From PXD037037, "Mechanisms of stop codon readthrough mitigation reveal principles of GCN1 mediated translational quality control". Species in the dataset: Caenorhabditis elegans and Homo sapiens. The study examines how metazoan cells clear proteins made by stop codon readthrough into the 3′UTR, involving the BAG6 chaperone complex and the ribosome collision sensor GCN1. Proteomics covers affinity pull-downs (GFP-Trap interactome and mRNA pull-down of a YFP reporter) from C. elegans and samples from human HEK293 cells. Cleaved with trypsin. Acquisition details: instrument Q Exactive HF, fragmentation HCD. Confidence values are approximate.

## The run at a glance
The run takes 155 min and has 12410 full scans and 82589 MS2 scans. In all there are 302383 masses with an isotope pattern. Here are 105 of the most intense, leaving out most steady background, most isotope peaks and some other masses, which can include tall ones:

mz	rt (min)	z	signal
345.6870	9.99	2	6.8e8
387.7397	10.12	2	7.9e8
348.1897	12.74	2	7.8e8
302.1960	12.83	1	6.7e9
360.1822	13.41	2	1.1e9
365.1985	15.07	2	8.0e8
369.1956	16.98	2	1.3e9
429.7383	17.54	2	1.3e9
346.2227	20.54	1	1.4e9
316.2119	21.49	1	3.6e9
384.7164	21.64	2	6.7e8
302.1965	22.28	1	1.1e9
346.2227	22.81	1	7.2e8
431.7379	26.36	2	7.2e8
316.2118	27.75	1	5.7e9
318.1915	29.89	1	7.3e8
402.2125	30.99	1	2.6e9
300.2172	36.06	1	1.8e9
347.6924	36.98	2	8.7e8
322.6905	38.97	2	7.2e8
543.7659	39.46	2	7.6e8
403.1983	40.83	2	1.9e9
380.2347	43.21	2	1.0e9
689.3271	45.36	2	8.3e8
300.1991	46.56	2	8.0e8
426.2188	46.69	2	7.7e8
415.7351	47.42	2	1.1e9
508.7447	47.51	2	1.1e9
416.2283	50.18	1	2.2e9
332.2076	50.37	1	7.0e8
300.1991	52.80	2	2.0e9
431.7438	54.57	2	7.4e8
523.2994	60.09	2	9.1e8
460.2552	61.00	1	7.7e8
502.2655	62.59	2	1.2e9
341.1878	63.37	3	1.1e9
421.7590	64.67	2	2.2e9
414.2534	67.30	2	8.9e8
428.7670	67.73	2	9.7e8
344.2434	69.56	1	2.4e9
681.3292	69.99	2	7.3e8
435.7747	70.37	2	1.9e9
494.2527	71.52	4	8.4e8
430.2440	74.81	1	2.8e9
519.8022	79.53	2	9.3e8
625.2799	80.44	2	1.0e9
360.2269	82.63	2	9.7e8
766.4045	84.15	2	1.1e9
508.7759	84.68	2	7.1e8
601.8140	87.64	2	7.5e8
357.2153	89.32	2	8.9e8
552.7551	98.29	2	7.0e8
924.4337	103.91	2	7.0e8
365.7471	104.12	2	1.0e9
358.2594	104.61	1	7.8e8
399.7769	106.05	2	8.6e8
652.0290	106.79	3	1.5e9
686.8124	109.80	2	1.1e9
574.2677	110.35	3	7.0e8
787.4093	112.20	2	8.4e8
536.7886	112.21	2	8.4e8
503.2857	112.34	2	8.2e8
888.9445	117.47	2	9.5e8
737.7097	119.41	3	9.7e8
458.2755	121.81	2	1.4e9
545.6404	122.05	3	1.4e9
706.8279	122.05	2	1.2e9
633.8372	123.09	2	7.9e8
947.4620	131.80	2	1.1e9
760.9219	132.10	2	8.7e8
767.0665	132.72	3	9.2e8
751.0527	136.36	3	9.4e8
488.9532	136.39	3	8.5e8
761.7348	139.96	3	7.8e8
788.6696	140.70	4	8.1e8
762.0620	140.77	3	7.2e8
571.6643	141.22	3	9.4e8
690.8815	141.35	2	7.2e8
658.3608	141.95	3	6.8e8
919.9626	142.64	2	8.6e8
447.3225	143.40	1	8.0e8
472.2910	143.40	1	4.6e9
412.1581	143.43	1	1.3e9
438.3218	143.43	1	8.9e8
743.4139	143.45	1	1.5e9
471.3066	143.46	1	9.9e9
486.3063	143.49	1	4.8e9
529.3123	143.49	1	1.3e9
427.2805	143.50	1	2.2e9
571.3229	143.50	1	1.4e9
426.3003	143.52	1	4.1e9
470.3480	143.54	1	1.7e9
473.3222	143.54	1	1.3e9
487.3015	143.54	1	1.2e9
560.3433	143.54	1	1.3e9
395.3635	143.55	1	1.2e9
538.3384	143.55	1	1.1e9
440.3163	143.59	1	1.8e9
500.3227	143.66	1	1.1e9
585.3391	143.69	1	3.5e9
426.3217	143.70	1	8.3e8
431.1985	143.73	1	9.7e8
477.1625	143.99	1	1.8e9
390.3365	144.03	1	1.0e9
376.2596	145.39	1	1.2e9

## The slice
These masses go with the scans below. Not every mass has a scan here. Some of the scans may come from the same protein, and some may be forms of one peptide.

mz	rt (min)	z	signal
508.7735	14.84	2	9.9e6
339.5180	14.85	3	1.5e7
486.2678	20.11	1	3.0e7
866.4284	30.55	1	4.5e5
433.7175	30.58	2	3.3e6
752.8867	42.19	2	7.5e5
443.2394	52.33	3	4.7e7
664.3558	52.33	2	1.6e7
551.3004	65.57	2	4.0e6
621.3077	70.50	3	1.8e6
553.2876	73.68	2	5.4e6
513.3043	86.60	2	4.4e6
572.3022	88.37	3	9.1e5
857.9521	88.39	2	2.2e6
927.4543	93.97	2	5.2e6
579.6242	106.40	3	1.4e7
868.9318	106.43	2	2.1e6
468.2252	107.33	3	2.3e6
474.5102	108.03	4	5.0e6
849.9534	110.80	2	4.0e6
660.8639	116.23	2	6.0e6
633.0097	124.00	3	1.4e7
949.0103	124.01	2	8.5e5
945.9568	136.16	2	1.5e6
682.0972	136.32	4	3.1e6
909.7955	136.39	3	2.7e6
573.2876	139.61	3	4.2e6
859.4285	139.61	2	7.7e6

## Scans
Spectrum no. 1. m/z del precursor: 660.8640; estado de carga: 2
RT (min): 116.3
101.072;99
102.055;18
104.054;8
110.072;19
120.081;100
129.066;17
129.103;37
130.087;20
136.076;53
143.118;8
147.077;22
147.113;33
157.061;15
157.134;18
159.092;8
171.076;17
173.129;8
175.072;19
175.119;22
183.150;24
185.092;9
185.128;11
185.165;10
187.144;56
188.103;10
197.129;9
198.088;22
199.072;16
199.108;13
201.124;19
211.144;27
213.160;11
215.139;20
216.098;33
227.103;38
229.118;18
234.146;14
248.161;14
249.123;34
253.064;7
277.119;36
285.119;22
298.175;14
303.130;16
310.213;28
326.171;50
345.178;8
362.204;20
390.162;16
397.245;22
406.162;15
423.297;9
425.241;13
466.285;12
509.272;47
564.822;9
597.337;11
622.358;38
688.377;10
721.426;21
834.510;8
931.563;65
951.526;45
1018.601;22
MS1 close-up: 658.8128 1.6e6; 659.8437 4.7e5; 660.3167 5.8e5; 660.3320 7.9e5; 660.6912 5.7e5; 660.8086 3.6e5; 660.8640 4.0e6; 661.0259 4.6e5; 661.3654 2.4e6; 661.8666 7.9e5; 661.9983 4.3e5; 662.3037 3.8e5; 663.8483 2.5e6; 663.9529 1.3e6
Best hit: SSQSPLVIFNTK
Conf.: firm
Alternative assignments: none found
Protein: Gamma-glutamyltranspeptidase 1 (C53D5.5, Q9N5V4)
Matched peaks: [(147.11, "y1"), (248.16, "y2"), (362.20, "y3"), (509.27, "y4"), (622.36, "y5"), (721.43, "y6"), (834.51, "y7"), (931.56, "y8"), (466.29, "y8++"), (1018.60, "y9"), (175.07, "b2"), (303.13, "b3"), (390.16, "b4"), (129.10, "y1-H2O"), (130.09, "y1-NH3"), (345.18, "y3-NH3"), (564.82, "y10-H2O++"), (157.06, "b2-H2O"), (285.12, "b3-H2O"), (147.08, "a2"), (298.18, "internal-SPL"), (310.21, "internal-PLV"), (397.25, "internal-SPLV"), (423.30, "internal-PLVI"), (101.07, "imm. Q"), (120.08, "imm. F")]

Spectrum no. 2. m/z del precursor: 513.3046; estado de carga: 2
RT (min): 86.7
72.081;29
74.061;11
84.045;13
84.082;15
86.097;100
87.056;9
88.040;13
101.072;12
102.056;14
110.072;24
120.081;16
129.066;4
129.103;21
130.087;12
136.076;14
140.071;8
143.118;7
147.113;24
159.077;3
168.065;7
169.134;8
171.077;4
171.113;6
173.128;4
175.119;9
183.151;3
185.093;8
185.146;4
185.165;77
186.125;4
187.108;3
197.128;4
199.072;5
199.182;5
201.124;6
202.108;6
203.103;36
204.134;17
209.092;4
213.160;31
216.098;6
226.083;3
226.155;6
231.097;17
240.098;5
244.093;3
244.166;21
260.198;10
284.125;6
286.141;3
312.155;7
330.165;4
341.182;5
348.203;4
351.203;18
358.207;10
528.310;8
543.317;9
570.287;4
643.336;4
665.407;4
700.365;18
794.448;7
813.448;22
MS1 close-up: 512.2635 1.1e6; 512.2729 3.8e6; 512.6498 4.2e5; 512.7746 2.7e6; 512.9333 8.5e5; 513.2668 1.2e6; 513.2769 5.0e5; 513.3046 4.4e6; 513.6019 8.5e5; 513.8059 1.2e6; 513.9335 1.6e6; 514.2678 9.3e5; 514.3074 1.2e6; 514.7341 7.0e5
Best hit: LVLGDGLNPK
Conf.: firm
Alternative assignments: none found
Protein: Succinate-semialdehyde dehydrogenase, mitochondrial (alh-7, O02266)
Matched peaks: [(147.11, "y1"), (244.17, "y2"), (358.21, "y3"), (528.31, "y5"), (643.34, "y6"), (700.37, "y7"), (813.45, "y8"), (213.16, "b2"), (129.10, "y1-H2O"), (130.09, "y1-NH3"), (226.16, "y2-H2O"), (341.18, "y3-NH3"), (185.17, "a2"), (143.12, "internal-LG-CO"), (171.11, "internal-LG"), (286.14, "internal-LGD"), (72.08, "imm. V"), (84.08, "imm. K-NH3"), (86.10, "imm. L/I"), (87.06, "imm. N"), (88.04, "imm. D")]

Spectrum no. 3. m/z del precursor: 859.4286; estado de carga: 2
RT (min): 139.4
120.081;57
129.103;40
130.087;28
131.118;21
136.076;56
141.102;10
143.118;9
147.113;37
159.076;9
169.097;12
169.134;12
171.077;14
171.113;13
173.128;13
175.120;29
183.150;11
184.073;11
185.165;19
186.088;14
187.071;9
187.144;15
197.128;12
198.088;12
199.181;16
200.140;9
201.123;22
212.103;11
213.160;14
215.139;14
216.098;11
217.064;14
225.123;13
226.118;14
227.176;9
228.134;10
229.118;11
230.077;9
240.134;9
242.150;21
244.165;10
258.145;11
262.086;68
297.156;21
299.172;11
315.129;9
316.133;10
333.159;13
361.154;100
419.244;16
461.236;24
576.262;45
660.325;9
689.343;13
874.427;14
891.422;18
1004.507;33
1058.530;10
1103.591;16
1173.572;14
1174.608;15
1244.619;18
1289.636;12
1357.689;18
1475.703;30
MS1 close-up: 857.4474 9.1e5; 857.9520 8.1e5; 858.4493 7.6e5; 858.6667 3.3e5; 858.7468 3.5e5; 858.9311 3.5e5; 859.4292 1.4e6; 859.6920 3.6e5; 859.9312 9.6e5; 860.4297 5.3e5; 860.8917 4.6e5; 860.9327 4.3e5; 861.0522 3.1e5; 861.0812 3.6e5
Best hit: IQGEDAVIEEVDIMR via the M+1 peak
Conf.: firm
Alternative assignments: none found
Protein: Probable 3',5'-cyclic phosphodiesterase pde-2 (pde-2, P30645)
Matched peaks: [(175.12, "y1"), (419.24, "y3"), (891.42, "y7"), (1004.51, "y8"), (1174.61, "y10"), (1289.64, "y11"), (1475.70, "y13"), (242.15, "b2"), (299.17, "b3"), (225.12, "b2-NH3")]

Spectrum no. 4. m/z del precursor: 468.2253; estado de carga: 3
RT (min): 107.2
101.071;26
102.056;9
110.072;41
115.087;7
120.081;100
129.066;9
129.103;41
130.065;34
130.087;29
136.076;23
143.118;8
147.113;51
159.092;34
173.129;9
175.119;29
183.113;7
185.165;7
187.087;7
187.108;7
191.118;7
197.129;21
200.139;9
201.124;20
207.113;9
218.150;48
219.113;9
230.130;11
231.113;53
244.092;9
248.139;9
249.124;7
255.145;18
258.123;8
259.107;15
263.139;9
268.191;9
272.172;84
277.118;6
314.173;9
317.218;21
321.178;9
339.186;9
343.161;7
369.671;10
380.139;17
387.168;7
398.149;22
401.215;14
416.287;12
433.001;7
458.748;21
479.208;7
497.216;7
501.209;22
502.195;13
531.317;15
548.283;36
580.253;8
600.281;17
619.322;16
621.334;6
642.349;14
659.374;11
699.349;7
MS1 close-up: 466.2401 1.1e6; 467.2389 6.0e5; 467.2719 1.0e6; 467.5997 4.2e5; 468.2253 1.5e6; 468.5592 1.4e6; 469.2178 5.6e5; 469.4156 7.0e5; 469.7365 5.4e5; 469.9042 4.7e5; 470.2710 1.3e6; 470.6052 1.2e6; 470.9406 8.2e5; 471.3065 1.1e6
Best hit: EMHVTWAFEPR
Conf.: firm
Alternative assignments: none found
Protein: RRM domain-containing protein (tiar-2, Q9U2F5)
Matched peaks: [(175.12, "y1"), (272.17, "y2"), (401.22, "y3"), (548.28, "y4"), (619.32, "y5"), (398.15, "b3"), (497.22, "b4"), (255.15, "y2-NH3"), (380.14, "b3-H2O"), (479.21, "b4-H2O"), (580.25, "b5-H2O"), (102.06, "a1"), (110.07, "imm. H"), (120.08, "imm. F"), (159.09, "imm. W")]

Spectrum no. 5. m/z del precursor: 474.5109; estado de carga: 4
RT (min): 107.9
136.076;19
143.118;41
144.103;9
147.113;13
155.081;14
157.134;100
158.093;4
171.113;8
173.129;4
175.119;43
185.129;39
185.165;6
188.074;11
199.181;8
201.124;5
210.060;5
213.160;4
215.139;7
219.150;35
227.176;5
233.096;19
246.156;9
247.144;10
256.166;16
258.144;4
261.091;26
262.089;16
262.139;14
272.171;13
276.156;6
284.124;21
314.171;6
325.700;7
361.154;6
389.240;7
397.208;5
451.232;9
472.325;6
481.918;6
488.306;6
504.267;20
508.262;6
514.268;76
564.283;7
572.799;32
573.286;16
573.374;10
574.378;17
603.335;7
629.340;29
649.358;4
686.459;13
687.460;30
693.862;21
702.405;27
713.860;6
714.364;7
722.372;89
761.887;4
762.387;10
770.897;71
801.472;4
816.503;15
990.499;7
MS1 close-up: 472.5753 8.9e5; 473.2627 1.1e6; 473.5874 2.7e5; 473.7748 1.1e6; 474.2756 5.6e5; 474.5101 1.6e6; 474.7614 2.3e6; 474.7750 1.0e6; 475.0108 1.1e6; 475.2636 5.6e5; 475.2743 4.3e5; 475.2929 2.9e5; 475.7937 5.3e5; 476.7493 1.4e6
Best hit: AIAVPGELHGLRTEFER
Conf.: firm
Alternative assignments: none found
Protein: Gamma-glutamyltranspeptidase 1 (C53D5.5, Q9N5V4)
Matched peaks: [(175.12, "y1"), (451.23, "y3"), (504.27, "y8++"), (572.80, "y9++"), (629.34, "y10++"), (693.86, "y11++"), (722.37, "y12++"), (481.92, "y12+++"), (770.90, "y13++"), (514.27, "y13+++"), (185.13, "b2"), (256.17, "b3"), (158.09, "y1-NH3"), (990.50, "y8-NH3"), (564.28, "y9-NH3++"), (713.86, "y12-NH3++"), (761.89, "y13-H2O++"), (762.39, "y13-NH3++"), (157.13, "a2"), (143.12, "internal-AV-CO"), (155.08, "internal-PG"), (171.11, "internal-AV"), (284.12, "internal-PGE"), (397.21, "internal-PGEL"), (714.36, "y12-NH3++ 13C")]

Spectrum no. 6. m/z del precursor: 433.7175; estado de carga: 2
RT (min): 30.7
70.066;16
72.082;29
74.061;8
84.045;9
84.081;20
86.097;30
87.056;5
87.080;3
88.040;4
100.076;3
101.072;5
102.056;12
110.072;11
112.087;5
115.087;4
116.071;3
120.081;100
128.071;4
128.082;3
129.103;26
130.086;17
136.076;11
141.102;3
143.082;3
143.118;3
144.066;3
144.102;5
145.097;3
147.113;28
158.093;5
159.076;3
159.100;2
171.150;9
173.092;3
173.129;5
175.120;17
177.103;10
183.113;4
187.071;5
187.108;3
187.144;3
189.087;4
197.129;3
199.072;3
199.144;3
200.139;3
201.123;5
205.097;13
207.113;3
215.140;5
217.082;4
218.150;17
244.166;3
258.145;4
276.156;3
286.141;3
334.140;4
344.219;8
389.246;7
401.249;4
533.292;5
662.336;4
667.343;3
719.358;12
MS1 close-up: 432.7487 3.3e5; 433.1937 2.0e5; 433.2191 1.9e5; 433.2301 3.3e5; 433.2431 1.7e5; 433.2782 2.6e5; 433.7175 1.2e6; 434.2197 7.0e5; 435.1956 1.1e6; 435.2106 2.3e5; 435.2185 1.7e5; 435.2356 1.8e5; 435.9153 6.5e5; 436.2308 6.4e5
Best hit: FGEVSEAK
Conf.: good
Alternative assignments: none found
Protein: RRM domain-containing protein (tiar-2, Q9U2F5)
Matched peaks: [(147.11, "y1"), (218.15, "y2"), (533.29, "y5"), (662.34, "y6"), (719.36, "y7"), (205.10, "b2"), (334.14, "b3"), (129.10, "y1-H2O"), (130.09, "y1-NH3"), (200.14, "y2-H2O"), (201.12, "y2-NH3"), (258.15, "y5-H2O++"), (177.10, "a2"), (159.08, "internal-GE-CO"), (187.07, "internal-GE"), (187.11, "internal-VS"), (189.09, "internal-SE-CO"), (199.07, "internal-SE-H2O"), (217.08, "internal-SE"), (286.14, "internal-GEV"), (72.08, "imm. V"), (84.05, "imm. E-H2O"), (84.08, "imm. K-NH3"), (102.06, "imm. E"), (120.08, "imm. F")]

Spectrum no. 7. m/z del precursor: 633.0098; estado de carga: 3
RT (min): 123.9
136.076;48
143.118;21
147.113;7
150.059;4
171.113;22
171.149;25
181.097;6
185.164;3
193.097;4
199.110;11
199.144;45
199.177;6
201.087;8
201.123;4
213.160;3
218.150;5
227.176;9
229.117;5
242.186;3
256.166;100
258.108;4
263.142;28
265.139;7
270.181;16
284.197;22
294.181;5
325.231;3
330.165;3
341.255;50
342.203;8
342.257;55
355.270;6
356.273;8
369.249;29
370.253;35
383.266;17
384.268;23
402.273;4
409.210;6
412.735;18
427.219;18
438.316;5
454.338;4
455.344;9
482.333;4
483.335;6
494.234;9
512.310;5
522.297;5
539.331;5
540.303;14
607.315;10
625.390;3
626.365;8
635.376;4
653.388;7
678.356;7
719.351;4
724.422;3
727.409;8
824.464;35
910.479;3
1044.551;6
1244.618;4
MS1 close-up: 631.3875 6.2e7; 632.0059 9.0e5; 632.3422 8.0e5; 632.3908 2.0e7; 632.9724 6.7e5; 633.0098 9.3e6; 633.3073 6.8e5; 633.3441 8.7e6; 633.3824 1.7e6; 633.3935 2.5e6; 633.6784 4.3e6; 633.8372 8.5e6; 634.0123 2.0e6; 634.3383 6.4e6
Best hit: PTIDLLAEGYPTSHALAK
Conf.: firm
Alternative assignments: none found
Protein: Gamma-glutamyltranspeptidase 1 (C53D5.5, Q9N5V4)
Matched peaks: [(147.11, "y1"), (218.15, "y2"), (402.27, "y4"), (539.33, "y5"), (626.37, "y6"), (727.41, "y7"), (824.46, "y8"), (412.74, "y8++"), (1044.55, "y10"), (1244.62, "y12"), (199.11, "b2"), (427.22, "b4"), (540.30, "b5"), (653.39, "b6"), (724.42, "b7"), (910.48, "b9"), (201.12, "y2-NH3"), (181.10, "b2-H2O"), (294.18, "b3-H2O"), (409.21, "b4-H2O"), (522.30, "b5-H2O"), (635.38, "b6-H2O"), (171.11, "a2"), (284.20, "a3"), (512.31, "a5"), (625.39, "a6"), (256.17, "internal-ALA"), (258.11, "internal-AEG"), (330.17, "internal-TID"), (342.20, "internal-IDL"), (494.23, "internal-PTSHA"), (136.08, "imm. Y")]

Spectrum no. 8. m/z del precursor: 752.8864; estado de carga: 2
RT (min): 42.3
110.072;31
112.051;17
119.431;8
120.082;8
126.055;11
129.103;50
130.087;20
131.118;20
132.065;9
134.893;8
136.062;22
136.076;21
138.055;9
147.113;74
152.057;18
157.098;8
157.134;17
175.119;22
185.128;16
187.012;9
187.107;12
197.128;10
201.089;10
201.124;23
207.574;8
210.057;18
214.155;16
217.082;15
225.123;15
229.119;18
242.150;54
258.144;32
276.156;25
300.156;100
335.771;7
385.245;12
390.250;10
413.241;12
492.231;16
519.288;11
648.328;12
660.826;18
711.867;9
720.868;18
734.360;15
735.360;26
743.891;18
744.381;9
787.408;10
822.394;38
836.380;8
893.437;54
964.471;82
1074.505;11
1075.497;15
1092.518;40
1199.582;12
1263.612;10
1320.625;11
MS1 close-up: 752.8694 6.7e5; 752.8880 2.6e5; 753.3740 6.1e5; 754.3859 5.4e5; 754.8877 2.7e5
Best hit: LADLQAASSEESRK
Conf.: firm
Alternative assignments: none found
Protein: Ubiquinol-cytochrome-c reductase complex assembly factor 2 (CELE_Y48A5A.3, G4SP89)
Matched peaks: [(147.11, "y1"), (390.25, "y3"), (519.29, "y4"), (648.33, "y5"), (735.36, "y6"), (822.39, "y7"), (893.44, "y8"), (964.47, "y9"), (1092.52, "y10"), (1320.63, "y12"), (660.83, "y12++"), (185.13, "b2"), (300.16, "b3"), (413.24, "b4"), (129.10, "y1-H2O"), (130.09, "y1-NH3"), (1074.51, "y10-H2O"), (1075.50, "y10-NH3"), (157.13, "a2"), (385.25, "a4"), (743.89, "prec-H2O++"), (744.38, "prec-NH3++"), (201.12, "internal-DL-CO"), (214.16, "internal-LQ-CO"), (217.08, "internal-SE"), (229.12, "internal-DL"), (242.15, "internal-LQ")]

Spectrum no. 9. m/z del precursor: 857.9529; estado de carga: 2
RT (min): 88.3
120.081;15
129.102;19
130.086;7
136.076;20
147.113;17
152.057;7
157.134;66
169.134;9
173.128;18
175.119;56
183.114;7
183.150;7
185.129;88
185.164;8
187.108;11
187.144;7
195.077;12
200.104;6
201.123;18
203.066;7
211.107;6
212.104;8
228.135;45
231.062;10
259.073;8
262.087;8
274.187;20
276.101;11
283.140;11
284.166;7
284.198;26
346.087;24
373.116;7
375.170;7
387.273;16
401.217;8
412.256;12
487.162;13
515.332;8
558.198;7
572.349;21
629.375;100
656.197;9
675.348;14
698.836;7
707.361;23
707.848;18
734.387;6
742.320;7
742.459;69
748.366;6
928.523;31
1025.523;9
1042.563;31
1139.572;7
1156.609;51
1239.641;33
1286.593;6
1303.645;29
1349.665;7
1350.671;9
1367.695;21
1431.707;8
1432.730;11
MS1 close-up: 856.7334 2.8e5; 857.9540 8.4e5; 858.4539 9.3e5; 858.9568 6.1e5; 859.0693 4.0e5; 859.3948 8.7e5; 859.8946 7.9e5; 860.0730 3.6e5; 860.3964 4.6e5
Best hit: AIVQM[Oxidation]NNADIGGQIVR
Conf.: firm
Alternative assignments: none found
Protein: RRM domain-containing protein (tiar-2, Q9U2F5)
Matched peaks: [(175.12, "y1"), (274.19, "y2"), (387.27, "y3"), (515.33, "y4"), (572.35, "y5"), (629.38, "y6"), (742.46, "y7"), (928.52, "y9"), (1042.56, "y10"), (1156.61, "y11"), (1303.65, "y12"), (1431.71, "y13"), (185.13, "b2"), (284.20, "b3"), (412.26, "b4"), (1139.57, "y11-NH3"), (1239.64, "y12-CH4SO"), (707.85, "y13-NH3++"), (157.13, "a2"), (228.14, "internal-VQ"), (262.09, "internal-M[Oxidation]N"), (276.10, "internal-QM[Oxidation]"), (375.17, "internal-VQM[Oxidation]")]

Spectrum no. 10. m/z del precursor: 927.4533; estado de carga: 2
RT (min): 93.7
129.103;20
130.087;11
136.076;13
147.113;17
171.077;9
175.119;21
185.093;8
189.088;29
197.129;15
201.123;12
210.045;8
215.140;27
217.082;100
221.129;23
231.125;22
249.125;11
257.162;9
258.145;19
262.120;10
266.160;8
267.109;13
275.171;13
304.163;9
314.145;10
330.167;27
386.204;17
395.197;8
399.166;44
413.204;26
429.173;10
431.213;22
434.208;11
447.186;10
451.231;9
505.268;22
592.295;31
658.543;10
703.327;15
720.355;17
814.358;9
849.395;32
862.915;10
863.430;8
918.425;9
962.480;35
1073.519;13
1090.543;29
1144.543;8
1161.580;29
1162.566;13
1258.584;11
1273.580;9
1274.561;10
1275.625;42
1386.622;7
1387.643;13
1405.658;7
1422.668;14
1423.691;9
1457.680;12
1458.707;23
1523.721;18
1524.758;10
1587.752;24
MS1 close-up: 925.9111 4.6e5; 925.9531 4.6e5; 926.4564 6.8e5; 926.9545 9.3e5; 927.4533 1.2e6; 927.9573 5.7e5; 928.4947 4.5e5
Best hit: no peptide assigned
Seems to contain ions of: SEITFNAQLEQSTEQK (2+, m/z 926.95): y1 147.11, b2 217.08, y2 275.17, b3 330.17, b4 431.21, y5 592.30, y6 720.36, y7 849.40, y8 962.48, y9 1090.54, y10 1161.58, y11 1275.63

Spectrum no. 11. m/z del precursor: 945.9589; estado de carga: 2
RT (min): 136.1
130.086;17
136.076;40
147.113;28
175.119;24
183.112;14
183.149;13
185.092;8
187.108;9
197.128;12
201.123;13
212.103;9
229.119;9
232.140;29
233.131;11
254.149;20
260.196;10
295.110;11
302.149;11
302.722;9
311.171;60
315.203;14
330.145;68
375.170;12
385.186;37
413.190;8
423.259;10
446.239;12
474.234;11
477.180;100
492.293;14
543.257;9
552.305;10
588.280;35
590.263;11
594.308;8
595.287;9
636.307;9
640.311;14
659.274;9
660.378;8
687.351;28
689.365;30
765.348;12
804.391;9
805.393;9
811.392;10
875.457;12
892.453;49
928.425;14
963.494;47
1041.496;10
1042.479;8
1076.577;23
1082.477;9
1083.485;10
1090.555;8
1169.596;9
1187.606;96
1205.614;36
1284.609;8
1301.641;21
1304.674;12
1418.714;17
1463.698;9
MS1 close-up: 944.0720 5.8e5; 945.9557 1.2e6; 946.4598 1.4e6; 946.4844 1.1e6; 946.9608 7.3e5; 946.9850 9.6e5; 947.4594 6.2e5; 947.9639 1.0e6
Best hit: [Gln->pyro-Glu]-QAFM[Oxidation]LNPSQSVHEYLK
Conf.: firm
Alternative assignments: none found
Protein: Elongation factor Ts, mitochondrial (tsfm-1, Q20819)
Matched peaks: [(147.11, "y1"), (260.20, "y2"), (423.26, "y3"), (552.31, "y4"), (689.37, "y5"), (875.46, "y7"), (1090.56, "y9"), (1187.61, "y10"), (594.31, "y10++"), (1301.64, "y11"), (330.15, "b3"), (477.18, "b4"), (590.26, "b5"), (130.09, "y1-NH3"), (1169.60, "y10-H2O"), (1284.61, "y11-NH3"), (640.31, "b6-CH4SO"), (302.15, "a3"), (375.17, "internal-M[Oxidation]LN"), (543.26, "internal-HEYL"), (636.31, "internal-PSQSVH"), (136.08, "imm. Y")]

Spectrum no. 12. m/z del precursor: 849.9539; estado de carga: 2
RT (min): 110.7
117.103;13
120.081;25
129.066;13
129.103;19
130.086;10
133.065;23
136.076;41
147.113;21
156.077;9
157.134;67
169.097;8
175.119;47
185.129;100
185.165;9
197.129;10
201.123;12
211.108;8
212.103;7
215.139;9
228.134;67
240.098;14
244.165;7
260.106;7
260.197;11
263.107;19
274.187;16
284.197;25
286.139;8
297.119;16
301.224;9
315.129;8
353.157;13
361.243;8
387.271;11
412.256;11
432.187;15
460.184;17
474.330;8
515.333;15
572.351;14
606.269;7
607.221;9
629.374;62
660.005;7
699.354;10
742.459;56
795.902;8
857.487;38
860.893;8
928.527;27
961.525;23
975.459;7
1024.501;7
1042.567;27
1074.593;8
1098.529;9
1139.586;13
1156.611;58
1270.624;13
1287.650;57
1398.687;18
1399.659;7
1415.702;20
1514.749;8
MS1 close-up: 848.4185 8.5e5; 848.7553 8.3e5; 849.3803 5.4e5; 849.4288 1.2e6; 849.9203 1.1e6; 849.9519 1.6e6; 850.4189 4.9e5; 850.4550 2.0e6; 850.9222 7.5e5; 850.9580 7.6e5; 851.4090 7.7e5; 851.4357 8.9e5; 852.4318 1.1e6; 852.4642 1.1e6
Compared with scan 9, the neutral mass is about 16.00 Da lighter. Recurring here: scan 9's y3, y4, y5, y6, y7, y9, y10 and y11. Shifted by that mass: that scan's y12 to 1287.65, y13 to 1415.70.
Best hit: AIVQMNNADIGGQIVR
Conf.: firm
Alternative assignments: none found
Protein: RRM domain-containing protein (tiar-2, Q9U2F5)
Matched peaks: [(175.12, "y1"), (274.19, "y2"), (387.27, "y3"), (515.33, "y4"), (572.35, "y5"), (629.37, "y6"), (742.46, "y7"), (857.49, "y8"), (928.53, "y9"), (1042.57, "y10"), (1156.61, "y11"), (1287.65, "y12"), (1415.70, "y13"), (185.13, "b2"), (284.20, "b3"), (412.26, "b4"), (1139.59, "y11-NH3"), (1270.62, "y12-NH3"), (1398.69, "y13-NH3"), (699.35, "y13-H2O++"), (157.13, "a2"), (228.13, "internal-VQ"), (260.11, "internal-QM"), (286.14, "internal-DIG")]

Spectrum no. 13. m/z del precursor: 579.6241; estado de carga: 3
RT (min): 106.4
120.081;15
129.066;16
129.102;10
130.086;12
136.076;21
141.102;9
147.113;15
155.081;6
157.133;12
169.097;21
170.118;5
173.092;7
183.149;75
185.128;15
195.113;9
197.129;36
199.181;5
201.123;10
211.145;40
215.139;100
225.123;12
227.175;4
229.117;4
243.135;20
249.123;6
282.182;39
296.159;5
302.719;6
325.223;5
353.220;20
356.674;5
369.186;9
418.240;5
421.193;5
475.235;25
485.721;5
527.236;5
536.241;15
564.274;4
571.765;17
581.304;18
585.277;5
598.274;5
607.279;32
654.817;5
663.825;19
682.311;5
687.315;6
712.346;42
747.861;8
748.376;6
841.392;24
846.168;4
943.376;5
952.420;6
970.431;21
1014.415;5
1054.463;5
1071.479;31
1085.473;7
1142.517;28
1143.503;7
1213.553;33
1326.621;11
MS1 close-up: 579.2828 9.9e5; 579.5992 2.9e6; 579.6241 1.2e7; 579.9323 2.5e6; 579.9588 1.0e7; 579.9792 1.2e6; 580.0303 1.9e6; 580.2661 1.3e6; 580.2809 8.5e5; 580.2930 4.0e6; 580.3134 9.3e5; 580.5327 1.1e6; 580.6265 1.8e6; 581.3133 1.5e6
Best hit: EIAPLAATEEMYRDK
Conf.: firm
Alternative assignments: none found
Protein: Gamma-glutamyltranspeptidase 1 (C53D5.5, Q9N5V4)
Matched peaks: [(147.11, "y1"), (418.24, "y3"), (581.30, "y4"), (712.35, "y5"), (356.67, "y5++"), (841.39, "y6"), (421.19, "y6++"), (970.43, "y7"), (485.72, "y7++"), (1071.48, "y8"), (536.24, "y8++"), (1142.52, "y9"), (571.77, "y9++"), (1213.55, "y10"), (607.28, "y10++"), (1326.62, "y11"), (663.83, "y11++"), (475.24, "y12+++"), (747.86, "y13++"), (243.14, "b2"), (129.10, "y1-H2O"), (130.09, "y1-NH3"), (564.27, "y4-NH3"), (952.42, "y7-H2O"), (1054.46, "y8-NH3"), (527.24, "y8-H2O++"), (598.27, "y10-H2O++"), (654.82, "y11-H2O++"), (225.12, "b2-H2O"), (296.16, "b3-H2O"), (215.14, "a2"), (141.10, "internal-AP-CO"), (155.08, "internal-AT-H2O"), (157.13, "internal-IA-CO"), (169.10, "internal-AP"), (173.09, "internal-AT"), (183.15, "internal-PL-CO"), (185.13, "internal-IA"), (211.15, "internal-PL"), (282.18, "internal-IAP"), (353.22, "internal-APLA"), (136.08, "imm. Y")]

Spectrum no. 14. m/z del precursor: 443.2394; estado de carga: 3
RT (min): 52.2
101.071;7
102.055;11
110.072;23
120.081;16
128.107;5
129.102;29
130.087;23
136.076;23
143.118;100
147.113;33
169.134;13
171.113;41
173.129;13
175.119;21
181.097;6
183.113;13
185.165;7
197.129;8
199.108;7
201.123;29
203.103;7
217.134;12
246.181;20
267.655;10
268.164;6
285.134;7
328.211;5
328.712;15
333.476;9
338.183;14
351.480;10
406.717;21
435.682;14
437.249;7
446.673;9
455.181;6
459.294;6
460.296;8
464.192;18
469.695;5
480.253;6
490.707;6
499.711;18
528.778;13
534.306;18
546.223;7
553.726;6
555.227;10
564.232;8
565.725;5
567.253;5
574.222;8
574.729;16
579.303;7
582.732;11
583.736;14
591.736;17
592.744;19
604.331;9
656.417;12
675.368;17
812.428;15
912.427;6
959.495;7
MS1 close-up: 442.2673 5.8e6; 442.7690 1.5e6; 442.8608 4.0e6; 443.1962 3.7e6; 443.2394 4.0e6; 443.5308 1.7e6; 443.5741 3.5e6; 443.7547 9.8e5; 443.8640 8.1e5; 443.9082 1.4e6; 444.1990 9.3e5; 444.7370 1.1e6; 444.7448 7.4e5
Best hit: AVTPFHATQEVK
Conf.: firm
Alternative assignments: none found
Protein: Aspartyl aminopeptidase (dnpp-1, Q19087)
Matched peaks: [(147.11, "y1"), (246.18, "y2"), (604.33, "y5"), (675.37, "y6"), (812.43, "y7"), (406.72, "y7++"), (959.50, "y8"), (480.25, "y8++"), (528.78, "y9++"), (579.30, "y10++"), (171.11, "b2"), (129.10, "y1-H2O"), (130.09, "y1-NH3"), (143.12, "a2"), (173.13, "internal-VT-CO"), (181.10, "internal-TP-H2O"), (183.11, "internal-VT-H2O"), (199.11, "internal-TP"), (201.12, "internal-VT"), (285.13, "internal-FH"), (101.07, "imm. Q"), (102.06, "imm. E"), (110.07, "imm. H"), (120.08, "imm. F")]

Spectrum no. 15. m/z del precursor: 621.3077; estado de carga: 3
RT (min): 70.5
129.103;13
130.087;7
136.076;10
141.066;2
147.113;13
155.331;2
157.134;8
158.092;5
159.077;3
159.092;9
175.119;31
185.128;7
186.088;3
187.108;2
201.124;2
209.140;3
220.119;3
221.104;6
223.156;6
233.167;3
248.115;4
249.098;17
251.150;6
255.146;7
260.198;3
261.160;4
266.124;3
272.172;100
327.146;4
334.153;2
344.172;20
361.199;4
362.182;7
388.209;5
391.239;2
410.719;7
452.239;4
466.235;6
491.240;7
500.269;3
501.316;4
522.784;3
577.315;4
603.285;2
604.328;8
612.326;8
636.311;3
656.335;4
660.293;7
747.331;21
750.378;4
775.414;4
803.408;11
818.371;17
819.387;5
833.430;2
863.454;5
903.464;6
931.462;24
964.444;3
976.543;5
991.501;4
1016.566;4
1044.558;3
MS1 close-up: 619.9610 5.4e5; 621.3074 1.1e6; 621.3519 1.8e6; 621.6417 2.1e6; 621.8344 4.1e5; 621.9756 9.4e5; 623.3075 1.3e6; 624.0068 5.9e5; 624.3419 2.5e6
Best hit: IAEREGFQLASGSEDPR
Conf.: firm
Alternative assignments: none found
Protein: RRM domain-containing protein (tiar-2, Q9U2F5)
Matched peaks: [(175.12, "y1"), (272.17, "y2"), (603.29, "y5"), (660.29, "y6"), (747.33, "y7"), (818.37, "y8"), (185.13, "b2"), (656.34, "b6"), (803.41, "b7"), (931.46, "b8"), (466.24, "b8++"), (1044.56, "b9"), (522.78, "b9++"), (158.09, "y1-NH3"), (255.15, "y2-NH3"), (157.13, "a2"), (775.41, "a7"), (903.46, "a8"), (141.07, "internal-AS-H2O"), (159.08, "internal-AS")]

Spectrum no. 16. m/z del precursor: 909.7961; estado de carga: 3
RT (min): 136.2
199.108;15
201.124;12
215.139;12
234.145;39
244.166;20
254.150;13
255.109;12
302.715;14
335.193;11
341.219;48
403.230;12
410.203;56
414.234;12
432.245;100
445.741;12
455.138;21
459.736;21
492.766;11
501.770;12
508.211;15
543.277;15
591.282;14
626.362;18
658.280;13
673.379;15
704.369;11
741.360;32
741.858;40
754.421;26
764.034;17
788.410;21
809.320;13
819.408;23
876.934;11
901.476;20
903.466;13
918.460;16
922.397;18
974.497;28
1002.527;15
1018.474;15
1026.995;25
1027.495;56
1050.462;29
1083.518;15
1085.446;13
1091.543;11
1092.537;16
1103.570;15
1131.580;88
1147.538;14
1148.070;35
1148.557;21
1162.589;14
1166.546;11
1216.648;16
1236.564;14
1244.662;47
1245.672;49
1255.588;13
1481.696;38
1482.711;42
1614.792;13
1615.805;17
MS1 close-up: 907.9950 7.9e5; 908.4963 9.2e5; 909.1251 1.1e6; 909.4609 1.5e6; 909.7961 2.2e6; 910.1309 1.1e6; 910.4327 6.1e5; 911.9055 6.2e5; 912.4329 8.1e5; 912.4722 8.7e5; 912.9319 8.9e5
Best hit: DRLLQAGFTELPESGHWDIQPTSK via the M+2 peak
Conf.: firm
Alternative assignments: none found
Protein: Aspartyl aminopeptidase (dnpp-1, Q19087)
Matched peaks: [(234.15, "y2"), (335.19, "y3"), (432.25, "y4"), (673.38, "y6"), (788.41, "y7"), (974.50, "y8"), (1255.59, "y11"), (1481.70, "y13"), (741.36, "y13++"), (626.36, "b5"), (754.42, "b7"), (901.48, "b8"), (1002.53, "b9"), (501.77, "b9++"), (1131.58, "b10"), (1244.66, "b11"), (1614.79, "b15"), (1027.00, "b18++"), (1083.52, "b19++"), (414.23, "y4-H2O"), (543.28, "y5-NH3"), (255.11, "b2-NH3"), (492.77, "b9-H2O++"), (1018.47, "b18-NH3++"), (903.47, "prec-NH3+++"), (199.11, "internal-PT"), (508.21, "internal-PESGH"), (741.86, "y13++ 13C"), (1027.50, "b18++ 13C"), (1245.67, "b11 13C"), (1482.71, "y13 13C"), (1615.81, "b15 13C")]

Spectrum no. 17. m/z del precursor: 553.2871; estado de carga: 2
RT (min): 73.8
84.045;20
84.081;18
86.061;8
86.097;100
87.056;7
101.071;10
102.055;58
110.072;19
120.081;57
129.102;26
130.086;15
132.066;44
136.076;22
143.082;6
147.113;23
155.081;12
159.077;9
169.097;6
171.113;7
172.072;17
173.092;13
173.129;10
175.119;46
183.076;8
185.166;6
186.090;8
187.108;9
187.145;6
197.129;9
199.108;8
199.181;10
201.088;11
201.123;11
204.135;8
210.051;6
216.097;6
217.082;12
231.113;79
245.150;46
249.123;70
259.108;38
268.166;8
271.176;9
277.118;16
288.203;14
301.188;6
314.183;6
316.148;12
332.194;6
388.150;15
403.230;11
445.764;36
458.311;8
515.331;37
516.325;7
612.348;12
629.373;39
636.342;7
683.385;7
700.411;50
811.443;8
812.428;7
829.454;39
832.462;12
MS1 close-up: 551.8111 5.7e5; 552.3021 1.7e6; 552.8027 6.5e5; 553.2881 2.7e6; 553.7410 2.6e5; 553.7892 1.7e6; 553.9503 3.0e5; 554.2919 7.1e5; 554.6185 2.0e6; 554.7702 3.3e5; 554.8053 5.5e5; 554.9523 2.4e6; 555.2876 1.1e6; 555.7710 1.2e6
Best hit: EFEANGGIIR
Conf.: firm
Alternative assignments: none found
Protein: Gamma-glutamyltranspeptidase 1 (C53D5.5, Q9N5V4)
Matched peaks: [(175.12, "y1"), (288.20, "y2"), (458.31, "y4"), (515.33, "y5"), (629.37, "y6"), (700.41, "y7"), (829.45, "y8"), (277.12, "b2"), (271.18, "y2-NH3"), (612.35, "y6-NH3"), (683.39, "y7-NH3"), (811.44, "y8-H2O"), (812.43, "y8-NH3"), (259.11, "b2-H2O"), (388.15, "b3-H2O"), (102.06, "a1"), (249.12, "a2"), (171.11, "internal-GI"), (172.07, "internal-NG"), (173.09, "internal-EA-CO"), (183.08, "internal-EA-H2O"), (201.09, "internal-EA"), (84.05, "imm. E-H2O"), (86.10, "imm. L/I"), (87.06, "imm. N"), (120.08, "imm. F")]

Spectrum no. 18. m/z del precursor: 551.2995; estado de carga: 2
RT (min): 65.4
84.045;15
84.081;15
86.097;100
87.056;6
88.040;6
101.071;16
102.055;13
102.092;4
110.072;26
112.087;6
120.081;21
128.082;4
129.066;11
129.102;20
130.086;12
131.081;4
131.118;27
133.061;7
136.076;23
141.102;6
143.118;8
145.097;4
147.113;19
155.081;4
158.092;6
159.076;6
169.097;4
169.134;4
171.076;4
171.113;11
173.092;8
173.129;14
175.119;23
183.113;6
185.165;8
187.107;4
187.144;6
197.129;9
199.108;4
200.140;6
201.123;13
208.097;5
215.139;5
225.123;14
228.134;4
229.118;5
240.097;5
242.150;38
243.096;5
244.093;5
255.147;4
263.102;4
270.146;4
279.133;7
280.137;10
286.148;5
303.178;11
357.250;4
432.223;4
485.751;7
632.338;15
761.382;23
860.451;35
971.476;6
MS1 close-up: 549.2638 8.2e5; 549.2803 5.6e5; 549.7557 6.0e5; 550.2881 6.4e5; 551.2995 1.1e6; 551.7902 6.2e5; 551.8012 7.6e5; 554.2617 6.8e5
Best hit: LQVESLEQR
Conf.: firm
Alternative assignments: none found
Protein: Peroxin-14 (CELE_H43I07.1, A0A168H995)
Matched peaks: [(175.12, "y1"), (303.18, "y2"), (432.22, "y3"), (632.34, "y5"), (761.38, "y6"), (860.45, "y7"), (242.15, "b2"), (158.09, "y1-NH3"), (286.15, "y2-NH3"), (971.48, "y8-NH3"), (485.75, "y8-H2O++"), (225.12, "b2-NH3"), (84.05, "imm. E-H2O"), (86.10, "imm. L/I"), (101.07, "imm. Q"), (102.06, "imm. E"), (112.09, "imm. R-NH3")]

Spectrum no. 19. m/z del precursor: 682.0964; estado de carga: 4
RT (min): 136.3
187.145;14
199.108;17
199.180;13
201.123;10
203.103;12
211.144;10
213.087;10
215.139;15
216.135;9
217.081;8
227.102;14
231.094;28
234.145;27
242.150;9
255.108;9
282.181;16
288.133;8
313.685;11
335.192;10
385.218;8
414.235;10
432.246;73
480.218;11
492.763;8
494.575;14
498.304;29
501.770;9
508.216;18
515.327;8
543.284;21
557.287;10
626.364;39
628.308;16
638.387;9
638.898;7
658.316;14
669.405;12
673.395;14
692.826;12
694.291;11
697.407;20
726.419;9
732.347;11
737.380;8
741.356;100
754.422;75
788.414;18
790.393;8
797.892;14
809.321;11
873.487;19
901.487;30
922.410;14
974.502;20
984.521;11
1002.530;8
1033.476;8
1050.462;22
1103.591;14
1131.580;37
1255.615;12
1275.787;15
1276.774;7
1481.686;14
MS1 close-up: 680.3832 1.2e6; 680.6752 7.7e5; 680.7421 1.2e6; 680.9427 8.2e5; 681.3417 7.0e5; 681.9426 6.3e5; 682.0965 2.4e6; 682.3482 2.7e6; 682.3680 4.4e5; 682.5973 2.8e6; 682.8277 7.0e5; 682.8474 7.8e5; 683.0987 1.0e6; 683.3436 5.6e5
Best hit: DRLLQAGFTELPESGHWDIQPTSK
Conf.: firm
Alternative assignments: none found
Protein: Aspartyl aminopeptidase (dnpp-1, Q19087)
Matched peaks: [(234.15, "y2"), (335.19, "y3"), (432.25, "y4"), (673.40, "y6"), (788.41, "y7"), (974.50, "y8"), (1255.62, "y11"), (628.31, "y11++"), (692.83, "y12++"), (1481.69, "y13"), (741.36, "y13++"), (494.58, "y13+++"), (797.89, "y14++"), (385.22, "b3"), (498.30, "b4"), (626.36, "b5"), (313.69, "b5++"), (697.41, "b6"), (754.42, "b7"), (901.49, "b8"), (1002.53, "b9"), (501.77, "b9++"), (1131.58, "b10"), (216.14, "y2-H2O"), (414.24, "y4-H2O"), (543.28, "y5-NH3"), (732.35, "y13-H2O++"), (255.11, "b2-NH3"), (737.38, "b7-NH3"), (984.52, "b9-H2O"), (492.76, "b9-H2O++"), (557.29, "b10-H2O++"), (669.41, "a6"), (1103.59, "a10"), (199.11, "internal-PT"), (211.14, "internal-LP"), (217.08, "internal-ES"), (227.10, "internal-PE"), (242.15, "internal-LQ"), (508.22, "internal-PESGH"), (694.29, "internal-PESGHW")]

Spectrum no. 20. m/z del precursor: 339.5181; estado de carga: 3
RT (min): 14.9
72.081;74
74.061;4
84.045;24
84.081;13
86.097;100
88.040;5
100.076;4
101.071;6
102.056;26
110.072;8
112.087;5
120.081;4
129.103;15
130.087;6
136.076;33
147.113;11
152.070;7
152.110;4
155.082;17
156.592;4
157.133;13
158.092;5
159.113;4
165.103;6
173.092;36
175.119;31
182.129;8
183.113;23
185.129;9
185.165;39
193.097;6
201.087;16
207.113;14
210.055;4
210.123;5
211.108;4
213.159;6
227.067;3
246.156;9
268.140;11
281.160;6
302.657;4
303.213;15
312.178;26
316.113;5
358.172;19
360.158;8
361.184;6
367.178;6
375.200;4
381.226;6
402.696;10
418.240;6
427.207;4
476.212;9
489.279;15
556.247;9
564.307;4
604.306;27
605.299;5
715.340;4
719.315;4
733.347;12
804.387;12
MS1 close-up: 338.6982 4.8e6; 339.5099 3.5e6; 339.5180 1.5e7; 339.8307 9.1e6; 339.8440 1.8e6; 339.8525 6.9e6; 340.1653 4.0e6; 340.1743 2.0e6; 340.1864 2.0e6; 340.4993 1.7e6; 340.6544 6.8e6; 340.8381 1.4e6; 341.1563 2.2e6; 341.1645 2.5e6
Best hit: VIAEDADRK
Conf.: firm
Alternative assignments: none found
Protein: Tropomyosin isoforms c/e (lev-11, Q27249)
Matched peaks: [(147.11, "y1"), (74.06, "y1++"), (303.21, "y2"), (152.11, "y2++"), (418.24, "y3"), (489.28, "y4"), (604.31, "y5"), (302.66, "y5++"), (733.35, "y6"), (367.18, "y6++"), (804.39, "y7"), (402.70, "y7++"), (213.16, "b2"), (129.10, "y1-H2O"), (130.09, "y1-NH3"), (715.34, "y6-H2O"), (358.17, "y6-H2O++"), (427.21, "b8-NH3++"), (185.17, "a2"), (157.13, "internal-IA-CO"), (173.09, "internal-AE-CO"), (185.13, "internal-IA"), (201.09, "internal-AE"), (316.11, "internal-AED"), (72.08, "imm. V"), (84.05, "imm. E-H2O"), (84.08, "imm. K-NH3"), (86.10, "imm. L/I"), (88.04, "imm. D"), (102.06, "imm. E"), (112.09, "imm. R-NH3")]

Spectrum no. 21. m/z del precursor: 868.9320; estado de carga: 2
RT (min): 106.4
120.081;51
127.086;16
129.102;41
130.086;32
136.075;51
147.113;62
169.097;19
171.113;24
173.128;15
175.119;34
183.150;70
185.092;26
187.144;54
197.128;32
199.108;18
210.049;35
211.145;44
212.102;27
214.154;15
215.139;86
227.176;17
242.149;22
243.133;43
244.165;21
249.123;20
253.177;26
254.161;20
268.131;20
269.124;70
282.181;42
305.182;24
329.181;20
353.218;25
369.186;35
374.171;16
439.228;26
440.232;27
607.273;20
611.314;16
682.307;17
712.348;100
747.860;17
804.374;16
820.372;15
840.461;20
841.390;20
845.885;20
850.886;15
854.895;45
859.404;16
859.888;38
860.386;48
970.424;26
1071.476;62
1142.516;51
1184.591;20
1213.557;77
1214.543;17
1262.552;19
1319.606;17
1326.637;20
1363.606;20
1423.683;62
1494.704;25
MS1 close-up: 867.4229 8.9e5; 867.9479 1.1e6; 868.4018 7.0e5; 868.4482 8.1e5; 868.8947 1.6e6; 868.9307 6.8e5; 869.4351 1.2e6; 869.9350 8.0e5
The same neutral mass as scan 13, at another charge and at about the same time. Recurring here: scan 13's y6, y7, y8, y9, y10, y10++, y11 and y13++.
Best hit: EIAPLAATEEMYRDK
Conf.: firm
Alternative assignments: none found
Protein: Gamma-glutamyltranspeptidase 1 (C53D5.5, Q9N5V4)
Matched peaks: [(147.11, "y1"), (712.35, "y5"), (841.39, "y6"), (970.42, "y7"), (1071.48, "y8"), (1142.52, "y9"), (1213.56, "y10"), (607.27, "y10++"), (1326.64, "y11"), (1423.68, "y12"), (1494.70, "y13"), (747.86, "y13++"), (243.13, "b2"), (1319.61, "b12"), (129.10, "y1-H2O"), (130.09, "y1-NH3"), (215.14, "a2"), (282.18, "internal-IAP"), (353.22, "internal-APLA"), (136.08, "imm. Y")]

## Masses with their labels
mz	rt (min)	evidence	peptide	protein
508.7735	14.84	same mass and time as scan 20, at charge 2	VIAEDADRK	lev-11
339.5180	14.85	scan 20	VIAEDADRK	lev-11
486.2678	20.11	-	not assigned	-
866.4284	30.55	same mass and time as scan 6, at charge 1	FGEVSEAK	tiar-2
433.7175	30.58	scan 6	FGEVSEAK	tiar-2
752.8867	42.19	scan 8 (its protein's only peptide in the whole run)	LADLQAASSEESRK	Ubiquinol-cytochrome-c reductase complex assembly factor 2 (G4SP89) (rests on one peptide)
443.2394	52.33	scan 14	AVTPFHATQEVK	dnpp-1
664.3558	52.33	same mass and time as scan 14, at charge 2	AVTPFHATQEVK	dnpp-1
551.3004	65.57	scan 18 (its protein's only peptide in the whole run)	LQVESLEQR	Peroxin-14 (A0A168H995) (rests on one peptide)
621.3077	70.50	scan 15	IAEREGFQLASGSEDPR	tiar-2
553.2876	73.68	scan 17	EFEANGGIIR	C53D5.5
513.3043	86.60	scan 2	LVLGDGLNPK	alh-7
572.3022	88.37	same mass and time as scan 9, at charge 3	AIVQM[Oxidation]NNADIGGQIVR	tiar-2
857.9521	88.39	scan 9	AIVQM[Oxidation]NNADIGGQIVR	tiar-2
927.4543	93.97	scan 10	not assigned	-
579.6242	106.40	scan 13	EIAPLAATEEMYRDK	C53D5.5
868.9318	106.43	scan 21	EIAPLAATEEMYRDK	C53D5.5
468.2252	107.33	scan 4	EMHVTWAFEPR	tiar-2
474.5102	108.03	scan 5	AIAVPGELHGLRTEFER	C53D5.5
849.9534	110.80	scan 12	AIVQMNNADIGGQIVR	tiar-2
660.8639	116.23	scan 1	SSQSPLVIFNTK	C53D5.5
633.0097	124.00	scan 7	PTIDLLAEGYPTSHALAK	C53D5.5
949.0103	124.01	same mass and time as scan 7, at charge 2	PTIDLLAEGYPTSHALAK	C53D5.5
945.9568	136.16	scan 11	[Gln->pyro-Glu]-QAFM[Oxidation]LNPSQSVHEYLK	tsfm-1
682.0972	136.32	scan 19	DRLLQAGFTELPESGHWDIQPTSK	dnpp-1
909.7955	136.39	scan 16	DRLLQAGFTELPESGHWDIQPTSK via the M+2 peak	dnpp-1
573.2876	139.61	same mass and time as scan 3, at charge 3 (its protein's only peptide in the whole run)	IQGEDAVIEEVDIMR via the M+1 peak	pde-2 (rests on one peptide)
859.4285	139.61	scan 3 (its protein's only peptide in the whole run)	IQGEDAVIEEVDIMR via the M+1 peak	pde-2 (rests on one peptide)

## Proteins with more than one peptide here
- Scans 1, 5, 7, 13, 17 and 21: 5 peptides of Gamma-glutamyltranspeptidase 1 (C53D5.5, Q9N5V4). These scans cover residues 171-185, 195-211, 225-242, 310-319 and 522-533 of its 642 residues.
- Scans 4, 6, 9, 12 and 15: 4 peptides of RRM domain-containing protein (tiar-2, Q9U2F5). These scans cover residues 24-40, 107-117, 155-162 and 306-321 of its 434 residues.
- Scans 14, 16 and 19: 2 peptides of Aspartyl aminopeptidase (dnpp-1, Q19087). These scans cover residues 26-61 of its 470 residues.